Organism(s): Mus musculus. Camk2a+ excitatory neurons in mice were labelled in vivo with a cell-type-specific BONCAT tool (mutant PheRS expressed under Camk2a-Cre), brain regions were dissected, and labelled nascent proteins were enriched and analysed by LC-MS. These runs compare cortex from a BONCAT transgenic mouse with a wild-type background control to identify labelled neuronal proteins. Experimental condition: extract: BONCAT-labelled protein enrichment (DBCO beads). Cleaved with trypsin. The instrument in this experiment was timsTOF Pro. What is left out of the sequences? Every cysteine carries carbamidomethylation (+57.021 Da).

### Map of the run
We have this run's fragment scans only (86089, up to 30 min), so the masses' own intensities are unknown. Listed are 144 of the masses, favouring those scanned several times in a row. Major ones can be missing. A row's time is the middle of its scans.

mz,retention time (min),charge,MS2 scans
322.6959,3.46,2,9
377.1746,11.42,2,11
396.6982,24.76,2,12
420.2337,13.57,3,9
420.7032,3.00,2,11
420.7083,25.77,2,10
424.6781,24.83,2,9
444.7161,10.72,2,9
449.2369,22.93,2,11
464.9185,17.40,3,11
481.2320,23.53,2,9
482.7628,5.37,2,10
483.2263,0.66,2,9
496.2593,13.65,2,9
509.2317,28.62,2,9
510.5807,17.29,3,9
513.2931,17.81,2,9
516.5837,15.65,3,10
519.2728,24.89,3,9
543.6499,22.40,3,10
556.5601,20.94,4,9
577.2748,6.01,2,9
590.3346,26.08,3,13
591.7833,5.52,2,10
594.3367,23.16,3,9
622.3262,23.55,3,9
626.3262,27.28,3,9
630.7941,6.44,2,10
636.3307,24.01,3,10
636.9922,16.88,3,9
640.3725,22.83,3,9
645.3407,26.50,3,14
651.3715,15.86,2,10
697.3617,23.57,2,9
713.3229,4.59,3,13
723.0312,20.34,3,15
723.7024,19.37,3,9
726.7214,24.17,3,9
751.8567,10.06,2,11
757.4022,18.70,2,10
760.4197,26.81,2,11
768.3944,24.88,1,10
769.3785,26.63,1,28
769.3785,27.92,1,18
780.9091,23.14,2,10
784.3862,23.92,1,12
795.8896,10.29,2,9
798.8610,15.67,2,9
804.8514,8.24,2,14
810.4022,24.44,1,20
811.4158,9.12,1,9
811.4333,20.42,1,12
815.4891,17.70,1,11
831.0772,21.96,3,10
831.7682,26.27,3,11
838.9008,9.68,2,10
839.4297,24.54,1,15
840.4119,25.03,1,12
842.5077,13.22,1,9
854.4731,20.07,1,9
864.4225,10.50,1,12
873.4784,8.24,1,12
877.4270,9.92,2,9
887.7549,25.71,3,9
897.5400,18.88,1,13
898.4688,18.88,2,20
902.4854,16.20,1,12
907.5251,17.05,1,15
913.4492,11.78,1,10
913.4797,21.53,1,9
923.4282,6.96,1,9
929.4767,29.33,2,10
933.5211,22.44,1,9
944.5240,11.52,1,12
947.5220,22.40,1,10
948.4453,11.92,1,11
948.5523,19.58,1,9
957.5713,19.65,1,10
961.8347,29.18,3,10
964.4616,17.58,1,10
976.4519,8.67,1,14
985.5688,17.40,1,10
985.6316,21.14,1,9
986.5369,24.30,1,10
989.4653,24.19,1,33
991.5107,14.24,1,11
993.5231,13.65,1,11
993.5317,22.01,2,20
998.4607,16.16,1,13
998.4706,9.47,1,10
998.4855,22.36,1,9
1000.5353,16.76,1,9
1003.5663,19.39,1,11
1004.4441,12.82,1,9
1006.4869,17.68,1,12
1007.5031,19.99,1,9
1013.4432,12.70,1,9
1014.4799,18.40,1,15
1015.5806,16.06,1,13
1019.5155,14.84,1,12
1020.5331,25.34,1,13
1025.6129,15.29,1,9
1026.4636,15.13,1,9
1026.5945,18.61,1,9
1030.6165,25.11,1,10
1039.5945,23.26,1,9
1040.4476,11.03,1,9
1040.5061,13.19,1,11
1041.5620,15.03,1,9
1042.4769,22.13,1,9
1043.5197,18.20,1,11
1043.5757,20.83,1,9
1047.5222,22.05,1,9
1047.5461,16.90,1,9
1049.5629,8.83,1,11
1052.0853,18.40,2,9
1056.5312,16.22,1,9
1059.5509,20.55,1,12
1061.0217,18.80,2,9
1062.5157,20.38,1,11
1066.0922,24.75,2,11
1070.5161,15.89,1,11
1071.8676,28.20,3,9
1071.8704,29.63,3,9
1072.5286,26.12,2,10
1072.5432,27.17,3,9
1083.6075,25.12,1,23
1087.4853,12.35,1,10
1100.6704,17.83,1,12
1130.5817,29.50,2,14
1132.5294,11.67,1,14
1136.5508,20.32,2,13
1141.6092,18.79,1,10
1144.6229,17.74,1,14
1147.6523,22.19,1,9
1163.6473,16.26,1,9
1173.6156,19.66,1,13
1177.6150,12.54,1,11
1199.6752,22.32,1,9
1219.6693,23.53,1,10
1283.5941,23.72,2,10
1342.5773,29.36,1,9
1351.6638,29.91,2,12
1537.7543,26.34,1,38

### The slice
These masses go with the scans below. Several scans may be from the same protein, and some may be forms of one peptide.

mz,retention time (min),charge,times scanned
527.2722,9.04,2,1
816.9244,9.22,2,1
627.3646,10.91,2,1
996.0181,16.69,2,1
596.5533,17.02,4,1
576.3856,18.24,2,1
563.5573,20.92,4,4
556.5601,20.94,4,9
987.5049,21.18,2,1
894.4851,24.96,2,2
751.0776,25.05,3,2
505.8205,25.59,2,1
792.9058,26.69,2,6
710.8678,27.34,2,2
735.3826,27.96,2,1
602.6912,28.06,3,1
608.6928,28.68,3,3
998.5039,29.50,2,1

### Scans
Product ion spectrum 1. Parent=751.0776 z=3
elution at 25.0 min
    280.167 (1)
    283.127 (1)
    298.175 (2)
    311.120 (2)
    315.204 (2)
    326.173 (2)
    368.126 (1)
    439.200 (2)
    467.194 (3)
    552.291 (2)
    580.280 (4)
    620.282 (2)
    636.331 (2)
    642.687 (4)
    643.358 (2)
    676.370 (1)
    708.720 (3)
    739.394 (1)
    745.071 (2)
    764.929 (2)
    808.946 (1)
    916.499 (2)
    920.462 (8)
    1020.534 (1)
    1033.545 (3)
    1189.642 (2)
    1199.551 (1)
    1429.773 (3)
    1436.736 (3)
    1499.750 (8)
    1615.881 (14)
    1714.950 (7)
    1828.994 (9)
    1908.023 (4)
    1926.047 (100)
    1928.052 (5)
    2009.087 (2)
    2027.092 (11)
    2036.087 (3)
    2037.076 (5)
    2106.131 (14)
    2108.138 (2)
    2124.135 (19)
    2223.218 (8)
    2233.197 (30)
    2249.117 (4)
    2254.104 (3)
Sequences that fit:
#1 [+27.9949]-VPTPNVSVVDLTCRLEKPAK: 0.35
#2 another sequence or form: 0.65
Protein: Glyceraldehyde-3-phosphate dehydrogenase (Gapdh, P16858), if the peptide is right
What each peak is:
m/z 315.20: y3
m/z 1429.77: y12
m/z 764.93: y13 2+
m/z 1615.88: y14
m/z 1714.95: y15
m/z 1828.99: y16
m/z 1926.05: y17
m/z 642.69: y17 3+
m/z 2027.09: y18
m/z 676.37: y18 3+
m/z 2124.14: y19
m/z 708.72: y19 3+
m/z 326.17: b3
m/z 636.33: b6
m/z 1908.02: y17-H2O
m/z 2009.09: y18-H2O
m/z 2106.13: y19-H2O
m/z 298.18: a3
m/z 745.07: p-H2O 3+

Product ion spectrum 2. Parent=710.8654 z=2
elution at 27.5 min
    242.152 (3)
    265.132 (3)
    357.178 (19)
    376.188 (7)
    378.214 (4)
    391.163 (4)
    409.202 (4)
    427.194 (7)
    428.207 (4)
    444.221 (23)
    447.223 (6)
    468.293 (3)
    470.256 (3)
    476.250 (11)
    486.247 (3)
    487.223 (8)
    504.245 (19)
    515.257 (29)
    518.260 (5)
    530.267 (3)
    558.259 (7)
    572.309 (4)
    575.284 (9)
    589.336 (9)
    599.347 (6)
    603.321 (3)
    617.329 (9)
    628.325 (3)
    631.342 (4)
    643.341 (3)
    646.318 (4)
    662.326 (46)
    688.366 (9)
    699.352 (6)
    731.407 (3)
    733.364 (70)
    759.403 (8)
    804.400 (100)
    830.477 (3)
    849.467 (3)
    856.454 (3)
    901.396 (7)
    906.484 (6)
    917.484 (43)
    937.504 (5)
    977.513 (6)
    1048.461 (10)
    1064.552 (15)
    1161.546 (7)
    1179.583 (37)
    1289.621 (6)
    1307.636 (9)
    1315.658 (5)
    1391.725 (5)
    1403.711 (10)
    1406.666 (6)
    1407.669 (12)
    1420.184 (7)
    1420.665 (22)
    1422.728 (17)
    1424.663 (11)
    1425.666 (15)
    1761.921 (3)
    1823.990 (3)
Sequences that fit:
#1 LQDFLAAFAPGDR: 0.99
Protein: Microtubule-associated serine/threonine-protein kinase 3 (Mast3, Q3U214)
What each peak is:
m/z 444.22: y4
m/z 515.26: y5
m/z 662.33: y6
m/z 733.36: y7
m/z 804.40: y8
m/z 917.48: y9
m/z 1064.55: y10
m/z 1179.58: y11
m/z 1307.64: y12
m/z 242.15: b2
m/z 357.18: b3
m/z 504.25: b4
m/z 617.33: b5
m/z 688.37: b6
m/z 759.40: b7
m/z 977.51: b9
m/z 427.19: y4-NH3
m/z 1289.62: y12-H2O
m/z 487.22: b4-NH3
m/z 476.25: a4
m/z 589.34: a5
m/z 731.41: a7
m/z 376.19: int. DFL
m/z 391.16: int. QDF
m/z 447.22: int. DFLA

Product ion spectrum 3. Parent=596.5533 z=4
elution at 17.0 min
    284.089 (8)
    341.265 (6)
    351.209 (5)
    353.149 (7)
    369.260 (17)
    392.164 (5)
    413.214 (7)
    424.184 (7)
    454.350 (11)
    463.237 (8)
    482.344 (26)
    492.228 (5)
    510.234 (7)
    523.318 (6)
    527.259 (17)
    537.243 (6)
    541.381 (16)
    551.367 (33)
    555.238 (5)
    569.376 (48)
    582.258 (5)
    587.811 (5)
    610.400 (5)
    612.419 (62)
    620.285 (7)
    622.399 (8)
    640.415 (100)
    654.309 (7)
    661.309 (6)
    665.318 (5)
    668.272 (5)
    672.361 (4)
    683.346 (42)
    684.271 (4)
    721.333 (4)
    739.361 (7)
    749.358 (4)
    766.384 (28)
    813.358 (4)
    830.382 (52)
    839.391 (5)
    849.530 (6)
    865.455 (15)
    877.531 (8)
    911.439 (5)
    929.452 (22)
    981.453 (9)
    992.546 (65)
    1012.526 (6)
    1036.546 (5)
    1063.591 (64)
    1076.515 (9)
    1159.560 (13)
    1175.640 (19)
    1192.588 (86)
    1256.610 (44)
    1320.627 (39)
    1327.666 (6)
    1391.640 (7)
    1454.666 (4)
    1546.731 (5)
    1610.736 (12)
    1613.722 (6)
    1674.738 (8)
Sequences that fit: not identified

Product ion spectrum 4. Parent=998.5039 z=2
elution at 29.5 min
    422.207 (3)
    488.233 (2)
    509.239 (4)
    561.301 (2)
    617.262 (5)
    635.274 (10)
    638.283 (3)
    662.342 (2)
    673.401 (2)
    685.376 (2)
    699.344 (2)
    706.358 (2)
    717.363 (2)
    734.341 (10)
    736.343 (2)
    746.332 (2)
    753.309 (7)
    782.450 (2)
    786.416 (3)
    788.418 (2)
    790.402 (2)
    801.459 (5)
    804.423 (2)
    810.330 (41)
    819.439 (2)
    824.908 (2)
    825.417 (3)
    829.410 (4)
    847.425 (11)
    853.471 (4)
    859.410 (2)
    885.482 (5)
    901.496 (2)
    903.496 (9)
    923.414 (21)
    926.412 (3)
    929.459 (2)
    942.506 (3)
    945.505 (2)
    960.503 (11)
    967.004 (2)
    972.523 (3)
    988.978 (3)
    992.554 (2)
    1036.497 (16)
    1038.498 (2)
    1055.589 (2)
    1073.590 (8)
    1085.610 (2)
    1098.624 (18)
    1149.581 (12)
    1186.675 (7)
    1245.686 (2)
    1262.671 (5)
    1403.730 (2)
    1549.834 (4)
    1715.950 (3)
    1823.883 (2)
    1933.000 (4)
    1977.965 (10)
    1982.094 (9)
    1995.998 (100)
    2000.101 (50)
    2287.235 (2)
Sequences that fit:
#1 TASDLM[+15.9949]VLLLLGDESM[+15.9949]QK: 0.99
Protein: Rap1 GTPase-GDP dissociation stimulator 1 (Rap1gds1, E9Q912)
What each peak is:
m/z 422.21: y3
m/z 509.24: y4
m/z 638.28: y5
m/z 753.31: y6
m/z 810.33: y7
m/z 923.41: y8
m/z 1036.50: y9
m/z 1149.58: y10
m/z 1262.67: y11
m/z 488.23: b5
m/z 635.27: b6
m/z 734.34: b7
m/z 847.43: b8
m/z 960.50: b9
m/z 1073.59: b10
m/z 1186.68: b11
m/z 746.33: y7-CH4SO
m/z 859.41: y8-CH4SO
m/z 617.26: b6-H2O
m/z 829.41: b8-H2O
m/z 1055.59: b10-H2O
m/z 1996.00: p

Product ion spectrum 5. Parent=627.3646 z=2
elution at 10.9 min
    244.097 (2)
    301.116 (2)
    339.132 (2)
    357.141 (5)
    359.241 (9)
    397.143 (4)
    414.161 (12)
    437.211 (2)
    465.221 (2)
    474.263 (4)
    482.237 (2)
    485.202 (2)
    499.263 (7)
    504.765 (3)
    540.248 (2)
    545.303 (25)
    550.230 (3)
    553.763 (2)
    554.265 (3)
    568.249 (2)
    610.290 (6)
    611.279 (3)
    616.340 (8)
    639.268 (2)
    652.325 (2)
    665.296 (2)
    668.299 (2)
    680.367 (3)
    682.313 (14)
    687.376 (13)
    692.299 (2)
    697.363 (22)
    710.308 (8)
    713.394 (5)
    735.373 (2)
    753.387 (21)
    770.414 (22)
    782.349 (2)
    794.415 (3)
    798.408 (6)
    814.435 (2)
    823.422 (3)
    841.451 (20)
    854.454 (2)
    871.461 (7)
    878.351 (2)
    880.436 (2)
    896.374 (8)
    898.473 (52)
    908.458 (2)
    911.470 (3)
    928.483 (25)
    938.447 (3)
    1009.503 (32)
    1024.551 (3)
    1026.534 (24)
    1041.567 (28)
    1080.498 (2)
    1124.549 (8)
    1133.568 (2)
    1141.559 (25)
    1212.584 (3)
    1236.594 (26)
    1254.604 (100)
Sequences that fit:
#1 IVLGGTTIHNTK: 0.99
Protein: Vacuolar protein sorting-associated protein 45 (Vps45, P97390)
What each peak is:
m/z 499.26: y4
m/z 713.39: y6
m/z 814.44: y7
m/z 871.46: y8
m/z 928.48: y9
m/z 1041.57: y10
m/z 482.24: y4-NH3
m/z 545.30: b11-H2O 2+

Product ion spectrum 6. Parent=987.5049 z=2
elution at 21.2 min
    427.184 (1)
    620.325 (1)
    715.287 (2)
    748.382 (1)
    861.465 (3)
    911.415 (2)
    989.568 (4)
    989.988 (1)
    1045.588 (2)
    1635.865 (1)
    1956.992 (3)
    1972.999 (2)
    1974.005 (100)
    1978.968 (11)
Sequences that fit:
#1 [-17.0265]-QLDSSNSTIAILQTEKDK: 0.90
Protein: General vesicular transport factor p115 (Uso1, Q9Z1Z0)
What each peak is:
m/z 620.33: y5
m/z 748.38: y6
m/z 861.47: y7
m/z 1045.59: y9
m/z 427.18: b4
m/z 715.29: b7
m/z 911.42: b9-H2O
m/z 1974.01: p

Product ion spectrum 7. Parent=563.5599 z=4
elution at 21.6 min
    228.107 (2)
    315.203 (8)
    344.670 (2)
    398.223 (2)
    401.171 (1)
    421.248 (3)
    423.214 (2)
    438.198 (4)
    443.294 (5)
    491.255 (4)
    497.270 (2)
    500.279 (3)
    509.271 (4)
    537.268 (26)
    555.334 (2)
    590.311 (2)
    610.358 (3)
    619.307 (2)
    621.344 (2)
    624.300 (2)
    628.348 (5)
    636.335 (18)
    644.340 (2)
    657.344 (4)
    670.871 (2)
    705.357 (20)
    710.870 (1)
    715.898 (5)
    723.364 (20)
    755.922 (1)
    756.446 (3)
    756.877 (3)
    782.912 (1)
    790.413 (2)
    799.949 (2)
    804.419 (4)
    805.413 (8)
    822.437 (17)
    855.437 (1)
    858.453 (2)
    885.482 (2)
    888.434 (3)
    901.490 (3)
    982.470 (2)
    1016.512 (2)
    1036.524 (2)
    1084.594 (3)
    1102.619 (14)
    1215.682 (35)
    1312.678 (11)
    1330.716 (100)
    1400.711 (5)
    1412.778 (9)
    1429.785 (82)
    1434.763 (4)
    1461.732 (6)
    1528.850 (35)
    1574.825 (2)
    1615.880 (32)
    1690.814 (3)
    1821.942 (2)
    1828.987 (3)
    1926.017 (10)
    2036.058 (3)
Sequences that fit:
#1 [+27.9949]-VPTPNVSVVDLTCRLEKPAK: 0.80
#2 another sequence or form: 0.20
Protein: Glyceraldehyde-3-phosphate dehydrogenase (Gapdh, P16858), if the peptide is right
What each peak is:
m/z 315.20: y3
m/z 443.29: y4
m/z 1102.62: y9
m/z 1215.68: y10
m/z 1330.72: y11
m/z 1429.79: y12
m/z 1528.85: y13
m/z 1615.88: y14
m/z 1828.99: y16
m/z 1926.02: y17
m/z 537.27: b5
m/z 636.34: b6
m/z 723.36: b7
m/z 822.44: b8
m/z 1036.52: b10
m/z 1084.59: y9-H2O
m/z 1312.68: y11-H2O
m/z 657.34: y11-NH3 2+
m/z 1412.78: y12-NH3
m/z 755.92: y13-H2O 2+
m/z 619.31: b6-NH3
m/z 705.36: b7-H2O
m/z 804.42: b8-H2O
m/z 805.41: b8-NH3
m/z 509.27: a5
m/z 497.27: int. PNVSV

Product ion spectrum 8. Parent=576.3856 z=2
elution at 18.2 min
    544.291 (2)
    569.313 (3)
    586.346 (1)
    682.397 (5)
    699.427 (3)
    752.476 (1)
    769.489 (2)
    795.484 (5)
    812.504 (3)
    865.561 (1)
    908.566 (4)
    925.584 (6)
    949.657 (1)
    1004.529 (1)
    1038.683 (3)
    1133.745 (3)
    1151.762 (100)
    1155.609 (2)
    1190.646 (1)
Sequences that fit:
#1 LLIIISRPAR: 0.99
Protein: Microtubule-associated serine/threonine-protein kinase 3 (Mast3, Q3U214) (or a close relative)
What each peak is:
m/z 586.35: y5
m/z 699.43: y6
m/z 812.50: y7
m/z 925.58: y8
m/z 1038.68: y9
m/z 569.31: y5-NH3
m/z 682.40: y6-NH3
m/z 795.48: y7-NH3
m/z 908.57: y8-NH3
m/z 1151.76: p

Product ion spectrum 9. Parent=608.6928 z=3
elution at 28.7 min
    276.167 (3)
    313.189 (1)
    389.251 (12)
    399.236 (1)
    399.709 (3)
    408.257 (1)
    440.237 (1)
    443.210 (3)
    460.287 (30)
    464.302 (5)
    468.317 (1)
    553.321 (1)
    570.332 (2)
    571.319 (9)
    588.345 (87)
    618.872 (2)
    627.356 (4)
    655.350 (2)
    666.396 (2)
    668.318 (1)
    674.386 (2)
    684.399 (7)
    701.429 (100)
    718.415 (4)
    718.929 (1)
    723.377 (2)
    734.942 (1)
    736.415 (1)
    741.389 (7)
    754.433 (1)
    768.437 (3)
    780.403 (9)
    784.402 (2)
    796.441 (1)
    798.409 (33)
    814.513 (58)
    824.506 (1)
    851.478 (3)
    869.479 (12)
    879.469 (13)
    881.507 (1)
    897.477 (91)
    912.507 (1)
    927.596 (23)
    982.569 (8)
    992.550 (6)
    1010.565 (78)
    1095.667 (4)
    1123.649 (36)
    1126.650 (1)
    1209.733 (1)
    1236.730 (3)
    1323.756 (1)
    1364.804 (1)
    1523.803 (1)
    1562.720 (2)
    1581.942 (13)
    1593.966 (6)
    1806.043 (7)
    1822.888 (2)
Sequences that fit:
#1 EIIRNDGVLLLQALTR: 0.99
Protein: General vesicular transport factor p115 (Uso1, Q9Z1Z0)
What each peak is:
m/z 276.17: y2
m/z 389.25: y3
m/z 460.29: y4
m/z 588.35: y5
m/z 701.43: y6
m/z 814.51: y7
m/z 927.60: y8
m/z 464.30: y8 2+
m/z 1581.94: y14
m/z 741.39: b6
m/z 798.41: b7
m/z 399.71: b7 2+
m/z 897.48: b8
m/z 1010.57: b9
m/z 1123.65: b10
m/z 1236.73: b11
m/z 618.87: b11 2+
m/z 718.42: b13 2+
m/z 570.33: y5-H2O
m/z 571.32: y5-NH3
m/z 684.40: y6-NH3
m/z 723.38: b6-H2O
m/z 780.40: b7-H2O
m/z 879.47: b8-H2O
m/z 440.24: b8-H2O 2+
m/z 992.55: b9-H2O
m/z 553.32: b10-H2O 2+
m/z 674.39: b12-NH3 2+
m/z 869.48: a8
m/z 982.57: a9
m/z 313.19: int. LQA
m/z 468.32: int. LLLQ

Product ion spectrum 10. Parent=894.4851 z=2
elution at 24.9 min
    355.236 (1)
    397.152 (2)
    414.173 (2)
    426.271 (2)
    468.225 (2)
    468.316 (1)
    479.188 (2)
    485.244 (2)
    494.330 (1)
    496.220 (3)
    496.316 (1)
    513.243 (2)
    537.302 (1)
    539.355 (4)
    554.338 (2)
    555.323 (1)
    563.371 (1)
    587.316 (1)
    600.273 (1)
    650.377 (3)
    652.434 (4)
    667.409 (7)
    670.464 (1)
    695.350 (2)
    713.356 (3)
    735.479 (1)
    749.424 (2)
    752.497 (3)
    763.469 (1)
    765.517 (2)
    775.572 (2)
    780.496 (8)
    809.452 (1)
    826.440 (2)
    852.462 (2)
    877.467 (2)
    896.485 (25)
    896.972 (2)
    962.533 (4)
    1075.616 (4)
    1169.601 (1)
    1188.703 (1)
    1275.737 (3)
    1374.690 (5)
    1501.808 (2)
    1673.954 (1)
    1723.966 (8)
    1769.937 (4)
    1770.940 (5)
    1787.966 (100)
Sequences that fit:
#1 GGGNQVSLLNVVM[+15.9949]DLKK: 0.90
Protein: Chromodomain-helicase-DNA-binding protein 4 (Chd4, Q6PDQ2)
What each peak is:
m/z 749.42: y6
m/z 962.53: y8
m/z 1075.62: y9
m/z 1188.70: y10
m/z 1275.74: y11
m/z 414.17: b5
m/z 513.24: b6
m/z 600.27: b7
m/z 713.36: b8
m/z 826.44: b9
m/z 397.15: b5-NH3
m/z 496.22: b6-NH3
m/z 695.35: b8-H2O
m/z 485.24: a6
m/z 1787.97: p

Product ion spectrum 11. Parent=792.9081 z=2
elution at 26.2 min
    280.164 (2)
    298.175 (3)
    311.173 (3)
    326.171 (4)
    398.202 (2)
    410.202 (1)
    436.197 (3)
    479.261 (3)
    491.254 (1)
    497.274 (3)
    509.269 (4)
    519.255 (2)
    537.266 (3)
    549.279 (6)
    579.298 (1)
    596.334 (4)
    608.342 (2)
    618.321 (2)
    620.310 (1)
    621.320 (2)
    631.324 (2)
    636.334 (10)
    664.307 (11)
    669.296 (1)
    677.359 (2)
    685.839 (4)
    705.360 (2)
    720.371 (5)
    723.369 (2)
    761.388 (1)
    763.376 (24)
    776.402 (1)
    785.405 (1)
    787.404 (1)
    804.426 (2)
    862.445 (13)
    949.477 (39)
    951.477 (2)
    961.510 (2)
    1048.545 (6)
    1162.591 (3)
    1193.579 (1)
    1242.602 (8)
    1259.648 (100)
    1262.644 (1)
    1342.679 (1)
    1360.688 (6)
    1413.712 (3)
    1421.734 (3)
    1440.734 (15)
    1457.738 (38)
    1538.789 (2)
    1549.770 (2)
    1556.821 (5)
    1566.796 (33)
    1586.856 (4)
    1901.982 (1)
Sequences that fit:
#1 [+27.9949]-VPTPNVSVVDLTCR: 0.90
Protein: Glyceraldehyde-3-phosphate dehydrogenase (Gapdh, P16858) (or a close relative)
What each peak is:
m/z 436.20: y3
m/z 549.28: y4
m/z 664.31: y5
m/z 763.38: y6
m/z 862.45: y7
m/z 949.48: y8
m/z 1048.55: y9
m/z 1162.59: y10
m/z 1259.65: y11
m/z 1360.69: y12
m/z 1457.74: y13
m/z 326.17: b3
m/z 537.27: b5
m/z 636.33: b6
m/z 723.37: b7
m/z 621.32: y11-H2O 2+
m/z 1342.68: y12-H2O
m/z 720.37: y13-H2O 2+
m/z 519.26: b5-H2O
m/z 618.32: b6-H2O
m/z 705.36: b7-H2O
m/z 804.43: b8-H2O
m/z 298.18: a3
m/z 509.27: a5
m/z 608.34: a6
m/z 311.17: int. PNV
m/z 398.20: int. PNVS
m/z 410.20: int. PTPN
m/z 497.27: int. PNVSV

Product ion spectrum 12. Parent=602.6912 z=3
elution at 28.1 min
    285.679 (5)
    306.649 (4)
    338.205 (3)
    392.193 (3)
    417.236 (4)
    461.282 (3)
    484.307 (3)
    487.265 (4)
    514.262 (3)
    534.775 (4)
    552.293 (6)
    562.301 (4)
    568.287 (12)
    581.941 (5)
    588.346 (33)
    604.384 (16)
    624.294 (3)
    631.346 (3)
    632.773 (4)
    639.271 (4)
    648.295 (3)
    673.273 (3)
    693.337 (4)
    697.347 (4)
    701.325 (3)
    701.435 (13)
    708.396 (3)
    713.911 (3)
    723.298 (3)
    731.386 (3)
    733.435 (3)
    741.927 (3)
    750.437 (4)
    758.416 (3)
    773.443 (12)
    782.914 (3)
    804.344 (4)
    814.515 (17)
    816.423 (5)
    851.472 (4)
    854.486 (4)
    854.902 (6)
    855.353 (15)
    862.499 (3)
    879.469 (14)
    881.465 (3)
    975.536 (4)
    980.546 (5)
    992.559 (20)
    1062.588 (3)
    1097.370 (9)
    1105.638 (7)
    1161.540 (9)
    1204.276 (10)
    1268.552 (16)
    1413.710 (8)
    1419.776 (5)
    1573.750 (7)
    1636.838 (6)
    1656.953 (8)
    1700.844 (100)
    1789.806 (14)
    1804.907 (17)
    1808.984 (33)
Sequences that fit:
#1 [-18.0106]-EIIRNDGVLLLQALTR: 0.35
#2 another sequence or form: 0.65
Protein: General vesicular transport factor p115 (Uso1, Q9Z1Z0), if the peptide is right
What each peak is:
m/z 588.35: y5
m/z 701.44: y6
m/z 814.52: y7
m/z 338.21: b3
m/z 879.47: b8
m/z 992.56: b9
m/z 1105.64: b10
m/z 975.54: b9-NH3
m/z 851.47: a8

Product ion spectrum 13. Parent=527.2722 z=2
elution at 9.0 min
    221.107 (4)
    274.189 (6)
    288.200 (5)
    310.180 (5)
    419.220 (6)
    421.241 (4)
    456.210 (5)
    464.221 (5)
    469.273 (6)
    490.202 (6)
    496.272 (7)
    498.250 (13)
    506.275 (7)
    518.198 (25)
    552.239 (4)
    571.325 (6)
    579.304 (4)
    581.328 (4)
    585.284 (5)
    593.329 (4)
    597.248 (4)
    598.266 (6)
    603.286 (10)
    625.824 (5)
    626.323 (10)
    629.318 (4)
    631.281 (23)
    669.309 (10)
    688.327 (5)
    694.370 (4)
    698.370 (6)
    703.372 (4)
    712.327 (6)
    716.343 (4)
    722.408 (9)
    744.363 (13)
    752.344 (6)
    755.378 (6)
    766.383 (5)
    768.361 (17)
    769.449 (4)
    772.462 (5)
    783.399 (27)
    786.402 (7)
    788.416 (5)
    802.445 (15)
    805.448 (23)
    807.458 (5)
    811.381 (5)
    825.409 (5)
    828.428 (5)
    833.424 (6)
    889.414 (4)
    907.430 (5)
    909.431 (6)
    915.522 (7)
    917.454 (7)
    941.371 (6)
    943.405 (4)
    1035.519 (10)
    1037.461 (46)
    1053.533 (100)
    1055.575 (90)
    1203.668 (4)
Sequences that fit: unassigned

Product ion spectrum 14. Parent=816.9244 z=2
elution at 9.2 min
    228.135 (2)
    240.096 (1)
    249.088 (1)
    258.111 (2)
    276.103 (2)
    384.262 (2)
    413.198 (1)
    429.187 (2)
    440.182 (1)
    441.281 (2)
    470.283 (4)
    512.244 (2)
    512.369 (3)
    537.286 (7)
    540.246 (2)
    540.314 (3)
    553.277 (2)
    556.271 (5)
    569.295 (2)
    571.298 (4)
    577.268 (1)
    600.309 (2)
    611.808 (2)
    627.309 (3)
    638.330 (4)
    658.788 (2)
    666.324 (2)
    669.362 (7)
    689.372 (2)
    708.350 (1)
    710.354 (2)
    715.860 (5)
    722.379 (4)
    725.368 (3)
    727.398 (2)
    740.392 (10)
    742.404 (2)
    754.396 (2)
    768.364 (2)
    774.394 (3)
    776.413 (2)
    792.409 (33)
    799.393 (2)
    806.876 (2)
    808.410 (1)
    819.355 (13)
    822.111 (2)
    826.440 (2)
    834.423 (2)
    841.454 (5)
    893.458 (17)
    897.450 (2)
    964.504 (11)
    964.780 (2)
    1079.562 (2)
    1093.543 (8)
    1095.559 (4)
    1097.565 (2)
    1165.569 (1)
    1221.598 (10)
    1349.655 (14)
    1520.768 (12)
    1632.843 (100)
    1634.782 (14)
Sequences that fit:
#1 IAVQGAEATPGTPGHAR: 0.99
Protein: Microtubule-associated serine/threonine-protein kinase 3 (Mast3, Q3U214)
What each peak is:
m/z 537.29: y5
m/z 638.33: y6
m/z 792.41: y8
m/z 893.46: y9
m/z 964.50: y10
m/z 1093.54: y11
m/z 1221.60: y13
m/z 1349.66: y14
m/z 540.31: b6
m/z 669.36: b7
m/z 740.39: b8
m/z 841.45: b9
m/z 774.39: y8-H2O
m/z 666.32: y14-H2O 2+
m/z 715.86: y15-H2O 2+
m/z 722.38: b8-H2O
m/z 808.41: p-NH3 2+
m/z 1632.84: p

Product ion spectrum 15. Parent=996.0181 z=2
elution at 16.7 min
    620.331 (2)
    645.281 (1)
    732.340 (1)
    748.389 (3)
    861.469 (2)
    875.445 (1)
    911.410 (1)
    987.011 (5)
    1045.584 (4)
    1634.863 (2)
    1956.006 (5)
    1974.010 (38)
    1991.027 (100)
Against scan 6, the neutral mass is about 17.03 Da heavier. The peaks in common include scan 6's y5, y6, y7 and y9.
Sequences that fit:
#1 QLDSSNSTIAILQTEKDK: 0.90
Protein: General vesicular transport factor p115 (Uso1, Q9Z1Z0)
What each peak is:
m/z 620.33: y5
m/z 748.39: y6
m/z 861.47: y7
m/z 1045.58: y9
m/z 1634.86: y15
m/z 875.45: y16 2+
m/z 645.28: b6
m/z 987.01: p-H2O 2+
m/z 1991.03: p

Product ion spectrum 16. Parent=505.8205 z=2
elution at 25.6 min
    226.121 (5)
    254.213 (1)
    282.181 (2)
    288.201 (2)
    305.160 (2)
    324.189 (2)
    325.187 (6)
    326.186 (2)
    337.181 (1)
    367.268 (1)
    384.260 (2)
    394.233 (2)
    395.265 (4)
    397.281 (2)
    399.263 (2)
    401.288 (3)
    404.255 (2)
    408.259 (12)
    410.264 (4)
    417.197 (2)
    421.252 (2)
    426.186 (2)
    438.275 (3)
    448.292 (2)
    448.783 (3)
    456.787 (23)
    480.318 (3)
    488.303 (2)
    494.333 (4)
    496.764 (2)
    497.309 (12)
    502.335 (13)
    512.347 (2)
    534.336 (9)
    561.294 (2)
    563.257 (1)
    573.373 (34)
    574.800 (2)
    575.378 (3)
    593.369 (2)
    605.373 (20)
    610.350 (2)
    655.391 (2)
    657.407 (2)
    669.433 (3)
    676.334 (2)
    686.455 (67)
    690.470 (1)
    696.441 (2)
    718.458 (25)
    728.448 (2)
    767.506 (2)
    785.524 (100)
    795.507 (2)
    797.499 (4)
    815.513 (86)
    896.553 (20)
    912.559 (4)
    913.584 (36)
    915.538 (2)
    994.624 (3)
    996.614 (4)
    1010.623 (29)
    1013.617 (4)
Sequences that fit:
#1 PQVLATLLR: 0.99
Protein: Importin-4 (Ipo4, Q8VI75)
What each peak is:
m/z 288.20: y2
m/z 401.29: y3
m/z 502.34: y4
m/z 573.37: y5
m/z 686.46: y6
m/z 785.52: y7
m/z 913.58: y8
m/z 226.12: b2
m/z 325.19: b3
m/z 438.28: b4
m/z 610.35: b6
m/z 384.26: y3-NH3
m/z 669.43: y6-NH3
m/z 767.51: y7-H2O
m/z 896.55: y8-NH3
m/z 448.29: y8-H2O 2+
m/z 448.78: y8-NH3 2+
m/z 497.31: p-NH3 2+
m/z 399.26: int. LATL

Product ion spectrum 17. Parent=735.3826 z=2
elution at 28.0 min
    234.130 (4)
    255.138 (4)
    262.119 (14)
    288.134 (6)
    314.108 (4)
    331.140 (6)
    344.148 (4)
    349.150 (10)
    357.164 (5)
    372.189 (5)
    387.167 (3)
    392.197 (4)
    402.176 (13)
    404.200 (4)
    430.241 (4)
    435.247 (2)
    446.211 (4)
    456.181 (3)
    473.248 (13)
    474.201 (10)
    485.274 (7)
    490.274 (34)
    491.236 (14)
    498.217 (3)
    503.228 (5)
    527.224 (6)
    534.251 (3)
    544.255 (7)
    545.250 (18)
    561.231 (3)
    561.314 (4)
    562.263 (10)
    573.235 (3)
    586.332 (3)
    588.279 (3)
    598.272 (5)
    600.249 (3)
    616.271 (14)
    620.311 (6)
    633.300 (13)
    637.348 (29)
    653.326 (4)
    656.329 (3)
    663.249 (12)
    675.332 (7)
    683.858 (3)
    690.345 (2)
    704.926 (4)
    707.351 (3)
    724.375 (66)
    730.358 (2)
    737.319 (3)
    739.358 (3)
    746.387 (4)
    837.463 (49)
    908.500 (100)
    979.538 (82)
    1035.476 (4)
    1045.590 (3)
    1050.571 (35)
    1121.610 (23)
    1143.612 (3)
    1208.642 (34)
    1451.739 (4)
Sequences that fit:
#1 NFSAAAAISFPFAR: 0.99
Protein: Microtubule-associated serine/threonine-protein kinase 3 (Mast3, Q3U214)
What each peak is:
m/z 490.27: y4
m/z 637.35: y5
m/z 724.38: y6
m/z 837.46: y7
m/z 908.50: y8
m/z 979.54: y9
m/z 1050.57: y10
m/z 1121.61: y11
m/z 561.31: y11 2+
m/z 1208.64: y12
m/z 262.12: b2
m/z 349.15: b3
m/z 562.26: b6
m/z 633.30: b7
m/z 746.39: b8
m/z 473.25: y4-NH3
m/z 707.35: y6-NH3
m/z 331.14: b3-H2O
m/z 402.18: b4-H2O
m/z 474.20: b5-NH3
m/z 544.26: b6-H2O
m/z 616.27: b7-NH3
m/z 392.20: int. FPF

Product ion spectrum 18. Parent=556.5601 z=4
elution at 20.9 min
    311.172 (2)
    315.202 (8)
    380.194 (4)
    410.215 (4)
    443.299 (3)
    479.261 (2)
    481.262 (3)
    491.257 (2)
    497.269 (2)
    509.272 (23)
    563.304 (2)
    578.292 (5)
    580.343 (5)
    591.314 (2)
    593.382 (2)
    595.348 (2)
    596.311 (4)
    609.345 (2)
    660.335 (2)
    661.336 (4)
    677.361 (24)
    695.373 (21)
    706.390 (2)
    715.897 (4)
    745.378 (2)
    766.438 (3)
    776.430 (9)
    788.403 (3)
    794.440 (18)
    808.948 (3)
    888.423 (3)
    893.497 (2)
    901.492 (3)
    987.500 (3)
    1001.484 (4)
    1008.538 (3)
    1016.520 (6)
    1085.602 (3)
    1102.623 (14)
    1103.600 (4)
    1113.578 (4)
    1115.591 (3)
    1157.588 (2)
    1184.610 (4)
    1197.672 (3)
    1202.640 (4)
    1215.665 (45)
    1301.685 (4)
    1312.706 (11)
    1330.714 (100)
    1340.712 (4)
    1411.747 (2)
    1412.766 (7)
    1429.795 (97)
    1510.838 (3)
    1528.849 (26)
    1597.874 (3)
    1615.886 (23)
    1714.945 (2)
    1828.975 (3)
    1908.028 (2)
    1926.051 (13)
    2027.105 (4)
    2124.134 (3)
Sequences that fit:
#1 VPTPNVSVVDLTCRLEKPAK: 0.99
Protein: Glyceraldehyde-3-phosphate dehydrogenase (Gapdh, P16858)
What each peak is:
m/z 315.20: y3
m/z 443.30: y4
m/z 1330.71: y11
m/z 1429.80: y12
m/z 1528.85: y13
m/z 1615.89: y14
m/z 1714.95: y15
m/z 1828.98: y16
m/z 1926.05: y17
m/z 2027.11: y18
m/z 2124.13: y19
m/z 509.27: b5
m/z 695.37: b7
m/z 794.44: b8
m/z 893.50: b9
m/z 1008.54: b10
m/z 1197.67: y10-H2O
m/z 1312.71: y11-H2O
m/z 1412.77: y12-NH3
m/z 706.39: y12-H2O 2+
m/z 1510.84: y13-H2O
m/z 1597.87: y14-H2O
m/z 1908.03: y17-H2O
m/z 491.26: b5-H2O
m/z 591.31: b6-NH3
m/z 677.36: b7-H2O
m/z 776.43: b8-H2O
m/z 1103.60: b11-H2O
m/z 311.17: int. PNV
m/z 497.27: int. PNVSV

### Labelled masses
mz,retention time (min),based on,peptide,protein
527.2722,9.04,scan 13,unknown,-
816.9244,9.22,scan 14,IAVQGAEATPGTPGHAR,Mast3
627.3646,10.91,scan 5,IVLGGTTIHNTK,Vps45
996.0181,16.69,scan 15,QLDSSNSTIAILQTEKDK,Uso1
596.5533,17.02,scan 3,unknown,-
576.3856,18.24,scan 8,LLIIISRPAR,Mast3 (or a close relative)
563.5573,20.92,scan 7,[+27.9949]-VPTPNVSVVDLTCRLEKPAK (uncertain),"Gapdh, if the peptide is right"
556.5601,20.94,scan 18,VPTPNVSVVDLTCRLEKPAK,Gapdh
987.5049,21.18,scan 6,[-17.0265]-QLDSSNSTIAILQTEKDK,Uso1
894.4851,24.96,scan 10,GGGNQVSLLNVVM[+15.9949]DLKK,Chd4
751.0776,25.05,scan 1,[+27.9949]-VPTPNVSVVDLTCRLEKPAK (only a guess),"Gapdh, if the peptide is right"
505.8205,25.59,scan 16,PQVLATLLR,Ipo4
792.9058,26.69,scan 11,[+27.9949]-VPTPNVSVVDLTCR,Gapdh (or a close relative)
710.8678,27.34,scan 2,LQDFLAAFAPGDR,Mast3
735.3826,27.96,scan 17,NFSAAAAISFPFAR,Mast3
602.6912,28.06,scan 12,[-18.0106]-EIIRNDGVLLLQALTR (only a guess),"Uso1, if the peptide is right"
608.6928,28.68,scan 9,EIIRNDGVLLLQALTR,Uso1
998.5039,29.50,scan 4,TASDLM[+15.9949]VLLLLGDESM[+15.9949]QK,Rap1gds1

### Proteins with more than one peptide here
- Scans 2, 8, 14 and 17: 4 peptides of Microtubule-associated serine/threonine-protein kinase 3 (Mast3, Q3U214). These scans cover residues 86-99, 213-225, 294-303 and 1303-1319 of its 1321 residues. 1 of the peptides could also come from a close relative.
- Scans 6, 9 and 15: 2 peptides of General vesicular transport factor p115 (Uso1, Q9Z1Z0). These scans cover residues 180-195 and 877-894 of its 959 residues. Scan 12 may belong here too.
- Scans 11 and 18: 2 peptides of Glyceraldehyde-3-phosphate dehydrogenase (Gapdh, P16858). These scans cover residues 233-252 of its 333 residues. 1 of the peptides could also come from a close relative. Scans 1 and 7 may belong here too.